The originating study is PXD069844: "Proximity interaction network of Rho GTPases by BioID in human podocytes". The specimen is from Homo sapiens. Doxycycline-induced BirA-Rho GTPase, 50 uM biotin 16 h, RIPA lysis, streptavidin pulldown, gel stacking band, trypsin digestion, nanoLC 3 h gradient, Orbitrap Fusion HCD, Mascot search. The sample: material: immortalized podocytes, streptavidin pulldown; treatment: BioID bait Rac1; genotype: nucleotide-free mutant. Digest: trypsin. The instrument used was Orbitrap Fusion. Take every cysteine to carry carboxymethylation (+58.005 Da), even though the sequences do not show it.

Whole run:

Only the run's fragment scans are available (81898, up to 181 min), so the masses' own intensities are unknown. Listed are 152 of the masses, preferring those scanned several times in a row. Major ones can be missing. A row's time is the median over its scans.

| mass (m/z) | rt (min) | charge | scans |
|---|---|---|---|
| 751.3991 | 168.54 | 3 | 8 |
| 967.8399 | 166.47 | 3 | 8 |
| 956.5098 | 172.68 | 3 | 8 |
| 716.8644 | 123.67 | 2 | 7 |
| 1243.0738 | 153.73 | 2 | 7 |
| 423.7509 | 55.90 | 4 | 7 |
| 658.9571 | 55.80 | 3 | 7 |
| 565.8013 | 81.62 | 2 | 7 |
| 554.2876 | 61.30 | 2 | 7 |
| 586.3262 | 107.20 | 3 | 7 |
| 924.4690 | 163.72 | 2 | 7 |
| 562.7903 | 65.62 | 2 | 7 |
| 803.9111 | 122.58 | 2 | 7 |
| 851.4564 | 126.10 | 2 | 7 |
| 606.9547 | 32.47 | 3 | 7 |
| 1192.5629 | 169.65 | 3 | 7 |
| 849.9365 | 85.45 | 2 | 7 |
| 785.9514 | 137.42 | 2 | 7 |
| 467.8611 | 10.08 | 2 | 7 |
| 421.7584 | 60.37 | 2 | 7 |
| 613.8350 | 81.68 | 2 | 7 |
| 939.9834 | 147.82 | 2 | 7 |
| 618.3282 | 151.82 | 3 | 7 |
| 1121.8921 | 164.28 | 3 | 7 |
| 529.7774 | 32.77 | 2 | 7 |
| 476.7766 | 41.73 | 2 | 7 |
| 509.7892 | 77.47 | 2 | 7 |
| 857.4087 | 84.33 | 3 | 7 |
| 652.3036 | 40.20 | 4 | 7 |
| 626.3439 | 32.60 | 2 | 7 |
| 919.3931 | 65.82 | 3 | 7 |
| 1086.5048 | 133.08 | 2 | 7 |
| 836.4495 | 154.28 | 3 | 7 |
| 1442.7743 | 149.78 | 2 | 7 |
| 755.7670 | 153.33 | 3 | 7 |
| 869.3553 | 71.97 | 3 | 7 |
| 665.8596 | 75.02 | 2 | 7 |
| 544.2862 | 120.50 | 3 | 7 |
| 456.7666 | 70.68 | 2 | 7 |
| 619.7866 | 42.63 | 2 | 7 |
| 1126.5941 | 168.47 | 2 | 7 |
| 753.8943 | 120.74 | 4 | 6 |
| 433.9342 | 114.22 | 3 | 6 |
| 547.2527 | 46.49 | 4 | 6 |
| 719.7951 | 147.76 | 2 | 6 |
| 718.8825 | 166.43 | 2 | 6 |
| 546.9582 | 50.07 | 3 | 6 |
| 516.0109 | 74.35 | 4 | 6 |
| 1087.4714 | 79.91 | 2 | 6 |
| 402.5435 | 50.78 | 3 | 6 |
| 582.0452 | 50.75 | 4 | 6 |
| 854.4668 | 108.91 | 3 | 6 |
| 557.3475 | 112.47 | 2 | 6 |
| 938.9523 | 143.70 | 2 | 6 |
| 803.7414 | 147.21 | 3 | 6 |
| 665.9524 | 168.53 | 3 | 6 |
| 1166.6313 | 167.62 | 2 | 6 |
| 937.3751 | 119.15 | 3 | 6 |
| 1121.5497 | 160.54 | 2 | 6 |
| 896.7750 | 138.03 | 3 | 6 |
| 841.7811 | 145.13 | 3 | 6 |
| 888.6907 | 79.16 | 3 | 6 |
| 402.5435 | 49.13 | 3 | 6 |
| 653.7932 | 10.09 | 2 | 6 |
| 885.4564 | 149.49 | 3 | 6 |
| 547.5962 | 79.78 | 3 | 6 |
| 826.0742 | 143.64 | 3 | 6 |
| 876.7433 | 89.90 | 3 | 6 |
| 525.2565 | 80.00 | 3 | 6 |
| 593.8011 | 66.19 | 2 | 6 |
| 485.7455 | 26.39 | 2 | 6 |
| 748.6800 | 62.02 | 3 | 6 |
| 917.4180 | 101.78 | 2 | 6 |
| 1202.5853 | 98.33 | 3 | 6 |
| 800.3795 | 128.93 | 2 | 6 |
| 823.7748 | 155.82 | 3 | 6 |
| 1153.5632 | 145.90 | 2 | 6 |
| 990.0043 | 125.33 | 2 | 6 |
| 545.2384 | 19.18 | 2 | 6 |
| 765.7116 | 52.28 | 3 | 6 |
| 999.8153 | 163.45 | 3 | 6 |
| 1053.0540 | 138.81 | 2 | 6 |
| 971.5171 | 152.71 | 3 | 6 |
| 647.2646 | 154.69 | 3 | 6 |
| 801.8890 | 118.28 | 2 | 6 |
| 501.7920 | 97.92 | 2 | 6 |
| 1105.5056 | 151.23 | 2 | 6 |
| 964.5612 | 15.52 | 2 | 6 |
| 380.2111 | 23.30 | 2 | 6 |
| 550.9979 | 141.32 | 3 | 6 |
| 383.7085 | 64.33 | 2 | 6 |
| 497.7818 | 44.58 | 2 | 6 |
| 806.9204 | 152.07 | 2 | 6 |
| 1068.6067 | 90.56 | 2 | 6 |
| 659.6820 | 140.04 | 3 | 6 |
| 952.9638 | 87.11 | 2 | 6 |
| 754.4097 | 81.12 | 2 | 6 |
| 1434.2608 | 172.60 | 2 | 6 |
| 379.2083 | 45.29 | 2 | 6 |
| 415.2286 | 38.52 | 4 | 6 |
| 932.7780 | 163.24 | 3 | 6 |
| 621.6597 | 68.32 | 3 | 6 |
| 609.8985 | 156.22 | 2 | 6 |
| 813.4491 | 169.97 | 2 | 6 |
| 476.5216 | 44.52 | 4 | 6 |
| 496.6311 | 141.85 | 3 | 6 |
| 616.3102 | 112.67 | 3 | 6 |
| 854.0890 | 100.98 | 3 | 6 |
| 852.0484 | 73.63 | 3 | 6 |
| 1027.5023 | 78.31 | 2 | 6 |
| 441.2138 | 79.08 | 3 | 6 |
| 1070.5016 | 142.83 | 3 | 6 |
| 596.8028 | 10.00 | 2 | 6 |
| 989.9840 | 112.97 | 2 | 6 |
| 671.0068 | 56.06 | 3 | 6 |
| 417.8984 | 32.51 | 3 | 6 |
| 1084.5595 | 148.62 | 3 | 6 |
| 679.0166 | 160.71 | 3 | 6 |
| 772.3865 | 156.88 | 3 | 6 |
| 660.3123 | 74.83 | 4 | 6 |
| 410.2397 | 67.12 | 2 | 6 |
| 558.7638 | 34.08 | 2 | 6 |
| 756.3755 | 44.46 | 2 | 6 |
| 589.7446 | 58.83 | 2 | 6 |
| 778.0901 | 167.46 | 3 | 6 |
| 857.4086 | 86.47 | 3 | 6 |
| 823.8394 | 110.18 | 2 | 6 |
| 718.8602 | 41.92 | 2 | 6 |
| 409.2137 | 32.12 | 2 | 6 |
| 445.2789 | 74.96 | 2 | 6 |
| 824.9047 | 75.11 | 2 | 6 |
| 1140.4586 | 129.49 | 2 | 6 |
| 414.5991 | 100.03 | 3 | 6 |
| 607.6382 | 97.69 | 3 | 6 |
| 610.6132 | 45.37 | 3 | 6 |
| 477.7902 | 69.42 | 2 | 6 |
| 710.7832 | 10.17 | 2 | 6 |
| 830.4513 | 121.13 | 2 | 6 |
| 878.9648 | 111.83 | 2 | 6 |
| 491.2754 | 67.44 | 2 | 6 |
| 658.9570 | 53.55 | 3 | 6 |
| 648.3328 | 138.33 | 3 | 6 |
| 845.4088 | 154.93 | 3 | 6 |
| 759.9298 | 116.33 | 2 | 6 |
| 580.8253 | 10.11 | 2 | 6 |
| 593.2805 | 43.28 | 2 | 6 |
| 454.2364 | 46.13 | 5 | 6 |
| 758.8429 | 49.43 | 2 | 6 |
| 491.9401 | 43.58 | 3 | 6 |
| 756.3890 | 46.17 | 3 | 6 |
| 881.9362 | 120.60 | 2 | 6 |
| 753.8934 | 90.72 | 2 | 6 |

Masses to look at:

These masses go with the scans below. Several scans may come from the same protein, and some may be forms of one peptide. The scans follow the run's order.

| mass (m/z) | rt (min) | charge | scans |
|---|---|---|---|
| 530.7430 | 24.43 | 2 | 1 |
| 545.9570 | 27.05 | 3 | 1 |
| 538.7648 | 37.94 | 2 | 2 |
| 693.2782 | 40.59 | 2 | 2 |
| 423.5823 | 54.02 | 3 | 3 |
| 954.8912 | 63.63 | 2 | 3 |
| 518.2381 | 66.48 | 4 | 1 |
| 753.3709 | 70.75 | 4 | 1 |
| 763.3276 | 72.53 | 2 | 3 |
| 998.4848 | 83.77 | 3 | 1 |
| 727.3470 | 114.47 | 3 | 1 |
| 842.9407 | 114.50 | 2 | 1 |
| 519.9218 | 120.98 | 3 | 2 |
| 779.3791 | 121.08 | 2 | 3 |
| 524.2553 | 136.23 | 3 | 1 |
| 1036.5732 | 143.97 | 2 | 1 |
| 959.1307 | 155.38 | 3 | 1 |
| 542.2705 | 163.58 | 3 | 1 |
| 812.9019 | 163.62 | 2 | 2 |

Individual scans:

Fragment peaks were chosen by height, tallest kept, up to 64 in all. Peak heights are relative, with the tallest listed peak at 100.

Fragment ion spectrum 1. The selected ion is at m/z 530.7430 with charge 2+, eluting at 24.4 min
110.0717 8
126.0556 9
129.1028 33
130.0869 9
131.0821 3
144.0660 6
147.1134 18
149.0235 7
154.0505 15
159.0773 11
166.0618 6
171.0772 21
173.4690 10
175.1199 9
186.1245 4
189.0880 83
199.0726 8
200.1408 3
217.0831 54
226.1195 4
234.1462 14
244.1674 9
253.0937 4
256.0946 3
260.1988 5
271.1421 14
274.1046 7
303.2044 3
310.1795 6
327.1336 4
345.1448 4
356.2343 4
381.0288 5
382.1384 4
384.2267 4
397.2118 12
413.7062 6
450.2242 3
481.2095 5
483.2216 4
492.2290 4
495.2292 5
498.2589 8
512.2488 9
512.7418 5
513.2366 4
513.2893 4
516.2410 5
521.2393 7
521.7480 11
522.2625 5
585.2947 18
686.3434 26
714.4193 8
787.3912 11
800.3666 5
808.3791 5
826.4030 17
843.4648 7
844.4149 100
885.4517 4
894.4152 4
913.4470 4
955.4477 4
Proposed peptide: SEGTTSTSYK
Chance of being right: 99%
Assigned peaks:
* 129.1028 = y1-H2O
* 130.0869 = y1-NH3
* 131.0821 = internal GT-CO
* 147.1134 = y1
* 159.0773 = internal GT
* 189.0880 = a2
* 199.0726 = b2-H2O
* 217.0831 = b2
* 256.0946 = b3-H2O
* 274.1046 = b3
* 310.1795 = y2
* 397.2118 = y3
* 413.7062 = y8-H2O²⁺
* 498.2589 = y4
* 521.7480 = precursor-H2O²⁺
* 585.2947 = y5
* 686.3434 = y6
* 787.3912 = y7
* 826.4030 = y8-H2O
* 844.4149 = y8
* 955.4477 = y9-H2O

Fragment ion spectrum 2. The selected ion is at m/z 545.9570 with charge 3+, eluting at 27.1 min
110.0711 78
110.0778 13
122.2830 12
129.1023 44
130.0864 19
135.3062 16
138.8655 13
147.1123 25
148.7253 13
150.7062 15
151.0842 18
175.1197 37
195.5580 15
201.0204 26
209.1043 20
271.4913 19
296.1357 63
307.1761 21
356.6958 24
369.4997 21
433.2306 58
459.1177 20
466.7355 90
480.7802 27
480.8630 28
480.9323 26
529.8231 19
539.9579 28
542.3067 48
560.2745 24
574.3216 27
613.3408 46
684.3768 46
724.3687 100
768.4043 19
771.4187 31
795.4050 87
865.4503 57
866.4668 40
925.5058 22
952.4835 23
Proposed peptide: RVTQGAASPGHGIQEK
Chance of being right: 90%
Assigned peaks:
* 110.0711 = Imm-H
* 129.1023 = y1-H2O
* 130.0864 = y1-NH3
* 147.1123 = y1
* 307.1761 = b6²⁺
* 433.2306 = y8²⁺
* 539.9579 = precursor-H2O³⁺
* 542.3067 = b5
* 574.3216 = y5
* 613.3408 = b6
* 684.3768 = b7
* 768.4043 = y7
* 771.4187 = b8
* 865.4503 = y8
* 952.4835 = y9

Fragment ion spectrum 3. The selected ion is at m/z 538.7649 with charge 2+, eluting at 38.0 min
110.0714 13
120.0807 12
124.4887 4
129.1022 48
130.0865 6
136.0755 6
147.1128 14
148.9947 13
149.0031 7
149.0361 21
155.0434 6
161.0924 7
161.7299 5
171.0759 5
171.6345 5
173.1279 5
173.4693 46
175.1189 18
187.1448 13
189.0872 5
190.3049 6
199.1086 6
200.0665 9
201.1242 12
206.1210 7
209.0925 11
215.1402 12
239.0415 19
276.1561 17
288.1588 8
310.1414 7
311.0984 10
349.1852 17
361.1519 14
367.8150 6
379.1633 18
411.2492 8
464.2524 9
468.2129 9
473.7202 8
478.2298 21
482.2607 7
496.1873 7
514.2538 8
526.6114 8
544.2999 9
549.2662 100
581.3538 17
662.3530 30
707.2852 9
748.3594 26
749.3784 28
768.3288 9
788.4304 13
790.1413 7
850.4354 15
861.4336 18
Proposed peptide: EPTSIAESSR
Chance of being right: 99%
Assigned peaks:
* 175.1189 = y1
* 199.1086 = a2
* 209.0925 = b2-H2O
* 310.1414 = b3-H2O
* 349.1852 = y3
* 478.2298 = y4
* 549.2662 = y5
* 662.3530 = y6
* 749.3784 = y7
* 850.4354 = y8

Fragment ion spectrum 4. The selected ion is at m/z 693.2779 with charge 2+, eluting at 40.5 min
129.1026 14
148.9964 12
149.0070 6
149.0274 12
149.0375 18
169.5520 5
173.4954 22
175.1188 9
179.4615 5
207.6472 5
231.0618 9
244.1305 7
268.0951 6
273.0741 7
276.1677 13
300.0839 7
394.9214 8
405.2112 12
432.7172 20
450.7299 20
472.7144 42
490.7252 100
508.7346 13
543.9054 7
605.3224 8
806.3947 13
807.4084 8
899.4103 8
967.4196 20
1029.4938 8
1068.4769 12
Proposed peptide: DDSTCNSTVETR
Chance of being right: 99%
Assigned peaks:
* 175.1188 = y1
* 231.0618 = b2
* 276.1677 = y2
* 300.0839 = b3-H2O
* 405.2112 = y3
* 605.3224 = y5
* 806.3947 = y7
* 967.4196 = y8
* 1068.4769 = y9

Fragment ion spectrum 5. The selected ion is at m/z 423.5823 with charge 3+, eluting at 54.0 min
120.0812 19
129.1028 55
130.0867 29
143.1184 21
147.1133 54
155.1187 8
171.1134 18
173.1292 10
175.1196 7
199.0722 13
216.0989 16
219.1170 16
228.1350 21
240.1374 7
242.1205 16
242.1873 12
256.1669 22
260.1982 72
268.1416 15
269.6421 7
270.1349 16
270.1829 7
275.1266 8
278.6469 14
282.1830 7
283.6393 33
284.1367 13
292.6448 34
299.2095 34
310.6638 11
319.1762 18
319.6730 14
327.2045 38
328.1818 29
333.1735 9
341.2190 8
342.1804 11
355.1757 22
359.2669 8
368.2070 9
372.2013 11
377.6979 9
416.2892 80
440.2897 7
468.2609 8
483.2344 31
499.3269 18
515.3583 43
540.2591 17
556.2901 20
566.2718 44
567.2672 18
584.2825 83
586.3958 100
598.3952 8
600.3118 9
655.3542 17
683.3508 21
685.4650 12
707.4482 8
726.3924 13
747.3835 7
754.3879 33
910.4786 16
Proposed peptide: EERELPRVIK
Chance of being right: 90%
Assigned peaks:
* 129.1028 = y1-H2O
* 130.0867 = y1-NH3
* 147.1133 = y1
* 242.1873 = y2-H2O
* 260.1982 = y2
* 359.2669 = y3
* 910.4786 = b7

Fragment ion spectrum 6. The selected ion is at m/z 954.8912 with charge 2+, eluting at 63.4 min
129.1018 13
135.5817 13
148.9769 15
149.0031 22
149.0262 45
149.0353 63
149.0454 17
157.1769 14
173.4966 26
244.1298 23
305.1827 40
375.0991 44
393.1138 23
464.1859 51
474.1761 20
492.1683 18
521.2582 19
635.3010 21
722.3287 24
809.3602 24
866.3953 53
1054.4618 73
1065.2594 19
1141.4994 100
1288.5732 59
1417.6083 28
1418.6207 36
Proposed peptide: SCSGVEFSTSGSSNTDTGK
Chance of being right: 99%
Assigned peaks:
* 129.1018 = y1-H2O
* 244.1298 = internal SGV
* 305.1827 = y3
* 375.0991 = b4-H2O
* 393.1138 = b4
* 492.1683 = b5
* 521.2582 = y5
* 635.3010 = y6
* 722.3287 = y7
* 809.3602 = y8
* 866.3953 = y9
* 1054.4618 = y11
* 1141.4994 = y12
* 1288.5732 = y13
* 1417.6083 = y14
* 1418.6207 = y14+i

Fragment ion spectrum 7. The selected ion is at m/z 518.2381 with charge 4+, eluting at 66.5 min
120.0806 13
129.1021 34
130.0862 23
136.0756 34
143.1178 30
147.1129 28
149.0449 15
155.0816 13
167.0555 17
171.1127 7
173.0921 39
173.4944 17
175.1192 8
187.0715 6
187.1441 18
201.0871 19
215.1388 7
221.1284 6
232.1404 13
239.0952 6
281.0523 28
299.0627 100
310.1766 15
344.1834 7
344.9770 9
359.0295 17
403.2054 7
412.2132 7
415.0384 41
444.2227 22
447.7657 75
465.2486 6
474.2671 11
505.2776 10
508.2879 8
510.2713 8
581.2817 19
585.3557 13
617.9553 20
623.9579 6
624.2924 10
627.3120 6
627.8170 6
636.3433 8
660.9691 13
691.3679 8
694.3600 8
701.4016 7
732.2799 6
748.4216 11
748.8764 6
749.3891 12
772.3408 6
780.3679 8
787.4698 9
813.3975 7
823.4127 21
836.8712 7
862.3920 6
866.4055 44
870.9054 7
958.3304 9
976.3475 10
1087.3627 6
Proposed peptide: AEEDEDKEDDFRAPLYK
Chance of being right: 99%
Assigned peaks:
* 120.0806 = Imm-F
* 129.1021 = y1-H2O
* 130.0862 = y1-NH3
* 136.0756 = Imm-Y
* 147.1129 = y1
* 173.0921 = a2
* 201.0871 = b2
* 310.1766 = y2
* 447.7657 = y7²⁺
* 505.2776 = y8²⁺
* 623.9579 = y15³⁺
* 624.2924 = y15³⁺+i
* 627.3120 = y10²⁺
* 627.8170 = y10²⁺+i
* 691.3679 = y11²⁺
* 748.8764 = y12²⁺
* 813.3975 = y13²⁺
* 862.3920 = y14-NH3²⁺
* 870.9054 = y14²⁺

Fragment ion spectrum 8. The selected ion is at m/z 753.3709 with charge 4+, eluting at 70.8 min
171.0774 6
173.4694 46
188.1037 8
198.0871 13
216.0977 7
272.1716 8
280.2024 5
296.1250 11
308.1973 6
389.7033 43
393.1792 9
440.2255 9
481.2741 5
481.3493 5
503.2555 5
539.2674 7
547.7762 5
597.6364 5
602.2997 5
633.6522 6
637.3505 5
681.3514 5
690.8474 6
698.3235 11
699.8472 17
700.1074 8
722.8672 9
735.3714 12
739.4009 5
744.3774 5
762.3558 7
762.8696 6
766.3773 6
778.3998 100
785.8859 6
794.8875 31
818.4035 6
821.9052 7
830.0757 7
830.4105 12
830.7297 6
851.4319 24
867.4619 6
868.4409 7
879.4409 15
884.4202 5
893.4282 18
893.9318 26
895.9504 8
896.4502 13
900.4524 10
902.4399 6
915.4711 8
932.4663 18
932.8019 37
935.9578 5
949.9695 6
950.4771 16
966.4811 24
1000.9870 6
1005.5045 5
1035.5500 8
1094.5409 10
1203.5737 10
Proposed peptide: QSPPLPGREEEPGLGDSGIQSTPGSGHAPR
Chance of being right: 90%
Assigned peaks:
* 188.1037 = a2
* 198.0871 = b2-H2O
* 216.0977 = b2
* 272.1716 = y2
* 296.1250 = b3-NH3
* 308.1973 = internal PPL
* 389.7033 = y8²⁺
* 393.1792 = b4-NH3
* 440.2255 = y9²⁺
* 539.2674 = y11-NH3²⁺
* 547.7762 = y11²⁺
* 597.6364 = y19³⁺
* 602.2997 = b11-NH3²⁺
* 681.3514 = y7
* 735.3714 = b14-H2O²⁺
* 744.3774 = b14²⁺
* 762.3558 = y16²⁺
* 778.3998 = y8
* 821.9052 = b16-NH3²⁺
* 830.0757 = y25³⁺
* 830.4105 = b16²⁺
* 879.4409 = y9
* 893.4282 = b18-H2O²⁺
* 893.9318 = b18-NH3²⁺
* 895.9504 = y19²⁺
* 896.4502 = y19²⁺+i
* 902.4399 = b18²⁺
* 932.4663 = y28³⁺
* 932.8019 = y28³⁺+i
* 949.9695 = b19-H2O²⁺
* 950.4771 = b19-NH3²⁺
* 966.4811 = y10
* 1094.5409 = y11
* 1203.5737 = b11-NH3

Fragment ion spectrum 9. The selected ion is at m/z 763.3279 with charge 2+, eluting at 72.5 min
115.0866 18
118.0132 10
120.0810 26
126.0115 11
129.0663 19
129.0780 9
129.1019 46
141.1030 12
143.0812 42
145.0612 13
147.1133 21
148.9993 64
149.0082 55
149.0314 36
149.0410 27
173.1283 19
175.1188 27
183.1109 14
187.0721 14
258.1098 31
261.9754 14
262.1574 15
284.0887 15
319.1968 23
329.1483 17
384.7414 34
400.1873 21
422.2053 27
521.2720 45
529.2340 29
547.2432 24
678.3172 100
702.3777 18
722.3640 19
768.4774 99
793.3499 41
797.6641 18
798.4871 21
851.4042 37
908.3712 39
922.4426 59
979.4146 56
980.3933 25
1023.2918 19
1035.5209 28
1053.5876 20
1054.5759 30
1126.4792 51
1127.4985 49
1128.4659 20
Proposed peptide: AAAGEFADDPCSSVK
Chance of being right: 99%
Assigned peaks:
* 115.0866 = a2
* 120.0810 = Imm-F
* 129.1019 = y1-H2O
* 143.0812 = b2
* 147.1133 = y1
* 258.1098 = internal AGE
* 329.1483 = internal AAGE
* 400.1873 = b5
* 529.2340 = b6-H2O
* 547.2432 = b6
* 678.3172 = y6
* 793.3499 = y7
* 908.3712 = y8
* 979.4146 = y9
* 1126.4792 = y10

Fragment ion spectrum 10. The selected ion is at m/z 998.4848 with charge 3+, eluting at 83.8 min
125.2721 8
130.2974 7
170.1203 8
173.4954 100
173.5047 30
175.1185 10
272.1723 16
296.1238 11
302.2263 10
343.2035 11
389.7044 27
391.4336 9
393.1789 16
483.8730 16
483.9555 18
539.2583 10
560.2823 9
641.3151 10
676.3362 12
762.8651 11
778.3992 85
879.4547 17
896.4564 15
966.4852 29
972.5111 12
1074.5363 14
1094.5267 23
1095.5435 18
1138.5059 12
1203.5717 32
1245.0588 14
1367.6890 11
Relative to scan 8, this peptide measures about 17.02 Da lighter. The peaks in common include scan 8's y2, y8, y8²⁺, y9, y10 and y11.
Proposed peptide: [-17.0265]-QSPPLPGREEEPGLGDSGIQSTPGSGHAPR
Chance of being right: 90%
Assigned peaks:
* 175.1185 = y1
* 272.1723 = y2
* 296.1238 = b3
* 343.2035 = y3
* 389.7044 = y8²⁺
* 393.1789 = b4
* 539.2583 = y11-NH3²⁺
* 676.3362 = y14²⁺
* 778.3992 = y8
* 879.4547 = y9
* 966.4852 = y10
* 1074.5363 = b10
* 1094.5267 = y11
* 1203.5717 = b11

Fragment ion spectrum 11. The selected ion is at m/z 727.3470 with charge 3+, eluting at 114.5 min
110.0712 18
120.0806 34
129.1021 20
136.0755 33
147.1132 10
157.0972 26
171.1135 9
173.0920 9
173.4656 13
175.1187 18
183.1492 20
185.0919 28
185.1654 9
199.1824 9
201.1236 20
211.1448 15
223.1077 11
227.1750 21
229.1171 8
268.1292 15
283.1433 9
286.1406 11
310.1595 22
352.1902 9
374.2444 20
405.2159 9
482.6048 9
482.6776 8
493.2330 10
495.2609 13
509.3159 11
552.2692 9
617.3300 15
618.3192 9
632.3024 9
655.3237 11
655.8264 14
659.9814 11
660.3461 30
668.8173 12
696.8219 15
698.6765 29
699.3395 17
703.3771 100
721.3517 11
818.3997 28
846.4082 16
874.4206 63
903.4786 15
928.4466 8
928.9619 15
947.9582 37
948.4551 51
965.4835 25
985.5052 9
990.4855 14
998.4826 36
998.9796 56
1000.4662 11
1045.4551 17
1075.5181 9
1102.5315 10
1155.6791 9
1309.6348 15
Proposed peptide: SPTFGK[+226.0776]SFHFDPLSSGSR
Chance of being right: 90%
Assigned peaks:
* 110.0712 = Imm-H
* 120.0806 = Imm-F
* 157.0972 = a2
* 175.1187 = y1
* 183.1492 = internal PL-CO
* 185.0919 = b2
* 201.1236 = internal LS
* 211.1448 = internal PL
* 268.1292 = b3-H2O
* 286.1406 = b3
* 352.1902 = y7²⁺
* 493.2330 = y5
* 632.3024 = y15³⁺
* 668.8173 = y12²⁺
* 703.3771 = y7
* 721.3517 = precursor-H2O³⁺
* 818.3997 = y8
* 874.4206 = y14²⁺
* 947.9582 = y15²⁺
* 948.4551 = y9-NH3
* 965.4835 = y9
* 998.4826 = y16²⁺
* 998.9796 = y16²⁺+i
* 1102.5315 = y10

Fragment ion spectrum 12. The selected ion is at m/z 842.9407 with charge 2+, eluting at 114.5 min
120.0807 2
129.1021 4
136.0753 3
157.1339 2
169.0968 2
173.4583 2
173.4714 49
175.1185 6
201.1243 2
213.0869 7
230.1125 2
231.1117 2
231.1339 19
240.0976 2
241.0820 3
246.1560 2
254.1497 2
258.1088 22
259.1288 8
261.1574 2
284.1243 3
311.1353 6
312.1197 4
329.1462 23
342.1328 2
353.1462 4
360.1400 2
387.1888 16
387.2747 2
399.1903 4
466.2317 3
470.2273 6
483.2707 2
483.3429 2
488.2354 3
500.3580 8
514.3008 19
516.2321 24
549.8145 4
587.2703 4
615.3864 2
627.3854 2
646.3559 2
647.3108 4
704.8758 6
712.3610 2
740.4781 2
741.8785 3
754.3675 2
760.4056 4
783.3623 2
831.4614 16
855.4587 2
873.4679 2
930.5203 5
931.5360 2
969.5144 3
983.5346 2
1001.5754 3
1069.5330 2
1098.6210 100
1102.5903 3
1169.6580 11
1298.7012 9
Proposed peptide: SLEGEAAALRQQQAGR
Chance of being right: 90%
Assigned peaks:
* 175.1185 = y1
* 201.1243 = b2
* 240.0976 = internal GEA-H2O
* 258.1088 = internal GEA
* 329.1462 = internal GEAA
* 387.1888 = b4
* 488.2354 = a5
* 514.3008 = y9²⁺
* 516.2321 = b5
* 549.8145 = y10²⁺
* 587.2703 = b6
* 1098.6210 = y10
* 1169.6580 = y11
* 1298.7012 = y12

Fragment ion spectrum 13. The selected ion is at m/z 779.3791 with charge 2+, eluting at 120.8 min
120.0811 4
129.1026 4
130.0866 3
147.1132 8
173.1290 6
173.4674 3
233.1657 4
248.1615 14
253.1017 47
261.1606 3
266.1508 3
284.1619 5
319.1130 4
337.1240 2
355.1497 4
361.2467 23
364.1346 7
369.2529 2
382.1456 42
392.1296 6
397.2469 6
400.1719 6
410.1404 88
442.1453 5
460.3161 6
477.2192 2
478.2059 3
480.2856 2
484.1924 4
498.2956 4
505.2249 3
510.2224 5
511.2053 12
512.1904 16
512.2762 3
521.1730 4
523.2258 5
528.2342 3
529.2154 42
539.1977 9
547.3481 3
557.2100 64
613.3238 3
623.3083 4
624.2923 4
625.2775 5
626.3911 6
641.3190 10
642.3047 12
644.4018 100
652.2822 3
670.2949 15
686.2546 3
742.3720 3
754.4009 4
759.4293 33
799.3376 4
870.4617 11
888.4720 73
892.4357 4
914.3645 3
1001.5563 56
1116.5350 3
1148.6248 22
Proposed peptide: FETFCLDPSLVTK
Chance of being right: 95%
Assigned peaks:
* 120.0811 = Imm-F
* 129.1026 = y1-H2O
* 130.0866 = y1-NH3
* 147.1132 = y1
* 248.1615 = y2
* 392.1296 = internal TFC-H2O
* 397.2469 = internal PSLV
* 410.1404 = internal TFC
* 460.3161 = y4
* 498.2956 = internal PSLVT
* 523.2258 = internal TFCL
* 547.3481 = y5
* 626.3911 = y6-H2O
* 644.4018 = y6
* 686.2546 = b5
* 759.4293 = y7
* 799.3376 = b6
* 914.3645 = b7

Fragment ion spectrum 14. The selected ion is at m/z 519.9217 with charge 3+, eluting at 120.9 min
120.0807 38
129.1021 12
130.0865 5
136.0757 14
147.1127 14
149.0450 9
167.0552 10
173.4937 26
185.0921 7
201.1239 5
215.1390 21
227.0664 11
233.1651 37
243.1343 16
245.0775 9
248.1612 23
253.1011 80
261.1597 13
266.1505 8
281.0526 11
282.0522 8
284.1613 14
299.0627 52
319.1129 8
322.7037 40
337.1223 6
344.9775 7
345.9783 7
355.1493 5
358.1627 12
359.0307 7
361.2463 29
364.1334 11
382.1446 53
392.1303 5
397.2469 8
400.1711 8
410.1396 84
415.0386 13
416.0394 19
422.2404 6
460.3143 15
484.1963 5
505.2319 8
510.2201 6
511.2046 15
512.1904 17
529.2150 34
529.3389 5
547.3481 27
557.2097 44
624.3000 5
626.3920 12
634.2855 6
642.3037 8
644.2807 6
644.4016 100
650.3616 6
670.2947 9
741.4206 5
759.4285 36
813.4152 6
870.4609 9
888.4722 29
The same neutral mass as scan 13, in a different charge state and at about the same time. Shared peaks include scan 13's y1, y2, y4, y5, y6 and y7.
Proposed peptide: FETFCLDPSLVTK
Chance of being right: 98%
Assigned peaks:
* 120.0807 = Imm-F
* 129.1021 = y1-H2O
* 130.0865 = y1-NH3
* 147.1127 = y1
* 248.1612 = y2
* 322.7037 = y6²⁺
* 392.1303 = internal TFC-H2O
* 397.2469 = internal PSLV
* 410.1396 = internal TFC
* 460.3143 = y4
* 529.3389 = y5-H2O
* 547.3481 = y5
* 626.3920 = y6-H2O
* 644.4016 = y6
* 741.4206 = y7-H2O
* 759.4285 = y7

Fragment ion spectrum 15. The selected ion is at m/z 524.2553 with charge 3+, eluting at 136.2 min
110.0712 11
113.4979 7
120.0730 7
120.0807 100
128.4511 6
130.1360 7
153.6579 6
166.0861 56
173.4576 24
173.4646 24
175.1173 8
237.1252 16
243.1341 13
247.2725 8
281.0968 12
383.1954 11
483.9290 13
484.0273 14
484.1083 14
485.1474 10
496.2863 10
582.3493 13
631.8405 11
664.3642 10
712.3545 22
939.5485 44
Proposed peptide: FCADHPFLFFIR
Chance of being right: 90%
Assigned peaks:
* 110.0712 = Imm-H
* 120.0807 = Imm-F
* 175.1173 = y1
* 281.0968 = a2
* 485.1474 = internal CADH
* 582.3493 = y4
* 631.8405 = y10²⁺
* 712.3545 = y11²⁺
* 939.5485 = y7

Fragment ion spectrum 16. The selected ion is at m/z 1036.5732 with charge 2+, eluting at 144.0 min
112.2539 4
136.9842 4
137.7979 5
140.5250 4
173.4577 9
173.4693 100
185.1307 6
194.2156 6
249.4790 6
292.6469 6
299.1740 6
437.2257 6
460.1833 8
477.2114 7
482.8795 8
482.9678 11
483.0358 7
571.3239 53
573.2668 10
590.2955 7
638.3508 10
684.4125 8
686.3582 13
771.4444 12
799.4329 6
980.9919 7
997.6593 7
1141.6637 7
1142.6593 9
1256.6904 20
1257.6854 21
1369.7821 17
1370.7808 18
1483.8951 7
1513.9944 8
Proposed peptide: ALNAGYILN[+0.9840]GLTVSIPGLER
Chance of being right: 40%
Assigned peaks:
* 185.1307 = b2
* 299.1740 = b3
* 571.3239 = y5
* 573.2668 = b6-NH3
* 590.2955 = b6
* 684.4125 = y6
* 686.3582 = b7-NH3
* 771.4444 = y7
* 799.4329 = b8-NH3
* 1141.6637 = y11
* 1142.6593 = y11+i
* 1256.6904 = y12
* 1257.6854 = y12+i
* 1369.7821 = y13
* 1370.7808 = y13+i

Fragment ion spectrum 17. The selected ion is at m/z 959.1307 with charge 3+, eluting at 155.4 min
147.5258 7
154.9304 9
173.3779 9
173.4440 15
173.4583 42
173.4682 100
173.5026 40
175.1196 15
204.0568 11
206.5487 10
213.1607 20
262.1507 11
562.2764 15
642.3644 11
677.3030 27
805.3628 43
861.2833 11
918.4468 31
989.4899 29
Proposed peptide: VLILDEATSALDVQCEQALQDWNSR
Chance of being right: 90%
Assigned peaks:
* 175.1196 = y1
* 213.1607 = b2
* 262.1507 = y2
* 562.2764 = y4
* 677.3030 = y5
* 805.3628 = y6
* 918.4468 = y7
* 989.4899 = y8

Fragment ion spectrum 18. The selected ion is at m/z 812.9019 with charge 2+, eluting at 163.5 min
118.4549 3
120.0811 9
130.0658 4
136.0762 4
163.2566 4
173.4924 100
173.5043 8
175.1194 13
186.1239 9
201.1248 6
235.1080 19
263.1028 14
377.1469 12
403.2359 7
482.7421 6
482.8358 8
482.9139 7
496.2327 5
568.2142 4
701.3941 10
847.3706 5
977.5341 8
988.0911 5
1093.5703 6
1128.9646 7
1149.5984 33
Proposed peptide: DFNVGDYIQAVLDR
Chance of being right: 99%
Assigned peaks:
* 120.0811 = Imm-F
* 136.0762 = Imm-Y
* 175.1194 = y1
* 235.1080 = a2
* 263.1028 = b2
* 377.1469 = b3
* 403.2359 = y3
* 701.3941 = y6
* 977.5341 = y8
* 1149.5984 = y10

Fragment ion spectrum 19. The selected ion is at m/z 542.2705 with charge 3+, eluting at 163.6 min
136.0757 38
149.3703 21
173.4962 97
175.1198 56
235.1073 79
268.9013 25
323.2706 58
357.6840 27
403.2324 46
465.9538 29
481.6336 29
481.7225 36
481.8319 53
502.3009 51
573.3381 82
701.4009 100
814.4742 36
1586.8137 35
Same neutral mass as scan 18, at another charge and at about the same time. The peaks in common include that scan's y1, y3 and y6.
Proposed peptide: DFNVGDYIQAVLDR
Chance of being right: 90%
Assigned peaks:
* 136.0757 = Imm-Y
* 175.1198 = y1
* 235.1073 = a2
* 403.2324 = y3
* 502.3009 = y4
* 573.3381 = y5
* 701.4009 = y6
* 814.4742 = y7

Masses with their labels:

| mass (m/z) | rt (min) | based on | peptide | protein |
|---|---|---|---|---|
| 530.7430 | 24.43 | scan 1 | SEGTTSTSYK | ZDHHC5 |
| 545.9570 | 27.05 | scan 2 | RVTQGAASPGHGIQEK | SP110 |
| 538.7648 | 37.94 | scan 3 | EPTSIAESSR | ZDHHC5 |
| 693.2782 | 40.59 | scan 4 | DDSTCNSTVETR | SP110 |
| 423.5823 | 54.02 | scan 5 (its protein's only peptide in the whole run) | EERELPRVIK | ARHGAP28 (rests on one peptide) |
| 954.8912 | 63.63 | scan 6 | SCSGVEFSTSGSSNTDTGK | VDAC2 |
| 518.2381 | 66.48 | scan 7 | AEEDEDKEDDFRAPLYK | ZDHHC5 |
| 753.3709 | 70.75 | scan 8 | QSPPLPGREEEPGLGDSGIQSTPGSGHAPR | ZDHHC5 |
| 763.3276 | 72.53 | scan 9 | AAAGEFADDPCSSVK | CTNNA1 |
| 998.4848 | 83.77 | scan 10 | [-17.0265]-QSPPLPGREEEPGLGDSGIQSTPGSGHAPR | ZDHHC5 |
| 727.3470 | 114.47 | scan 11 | SPTFGK[+226.0776]SFHFDPLSSGSR | ZDHHC5 |
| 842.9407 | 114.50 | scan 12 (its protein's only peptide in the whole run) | SLEGEAAALRQQQAGR | NEFH (rests on one peptide) |
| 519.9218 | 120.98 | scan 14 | FETFCLDPSLVTK | SRP68 |
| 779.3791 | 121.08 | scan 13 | FETFCLDPSLVTK | SRP68 |
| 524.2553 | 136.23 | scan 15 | FCADHPFLFFIR | SERPINB9 (or a close relative) |
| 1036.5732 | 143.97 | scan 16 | ALNAGYILN[+0.9840]GLTVSIPGLER (only a guess) | COPG1, if the peptide is right |
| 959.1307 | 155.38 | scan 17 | VLILDEATSALDVQCEQALQDWNSR | TAP2 |
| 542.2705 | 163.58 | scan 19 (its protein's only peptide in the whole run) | DFNVGDYIQAVLDR | PYGL (rests on one peptide) |
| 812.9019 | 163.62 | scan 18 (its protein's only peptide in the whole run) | DFNVGDYIQAVLDR | PYGL (rests on one peptide) |

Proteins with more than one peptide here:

- Scans 1, 3, 7, 8, 10 and 11: 5 peptides of Palmitoyltransferase ZDHHC5 (ZDHHC5, Q9C0B5). These scans cover residues 76-92, 383-392, 409-426, 448-457 and 553-582 of its 715 residues.
- Scans 2 and 4: 2 peptides of Sp110 nuclear body protein (SP110, Q9HB58). These scans cover residues 323-334 and 373-388 of its 689 residues.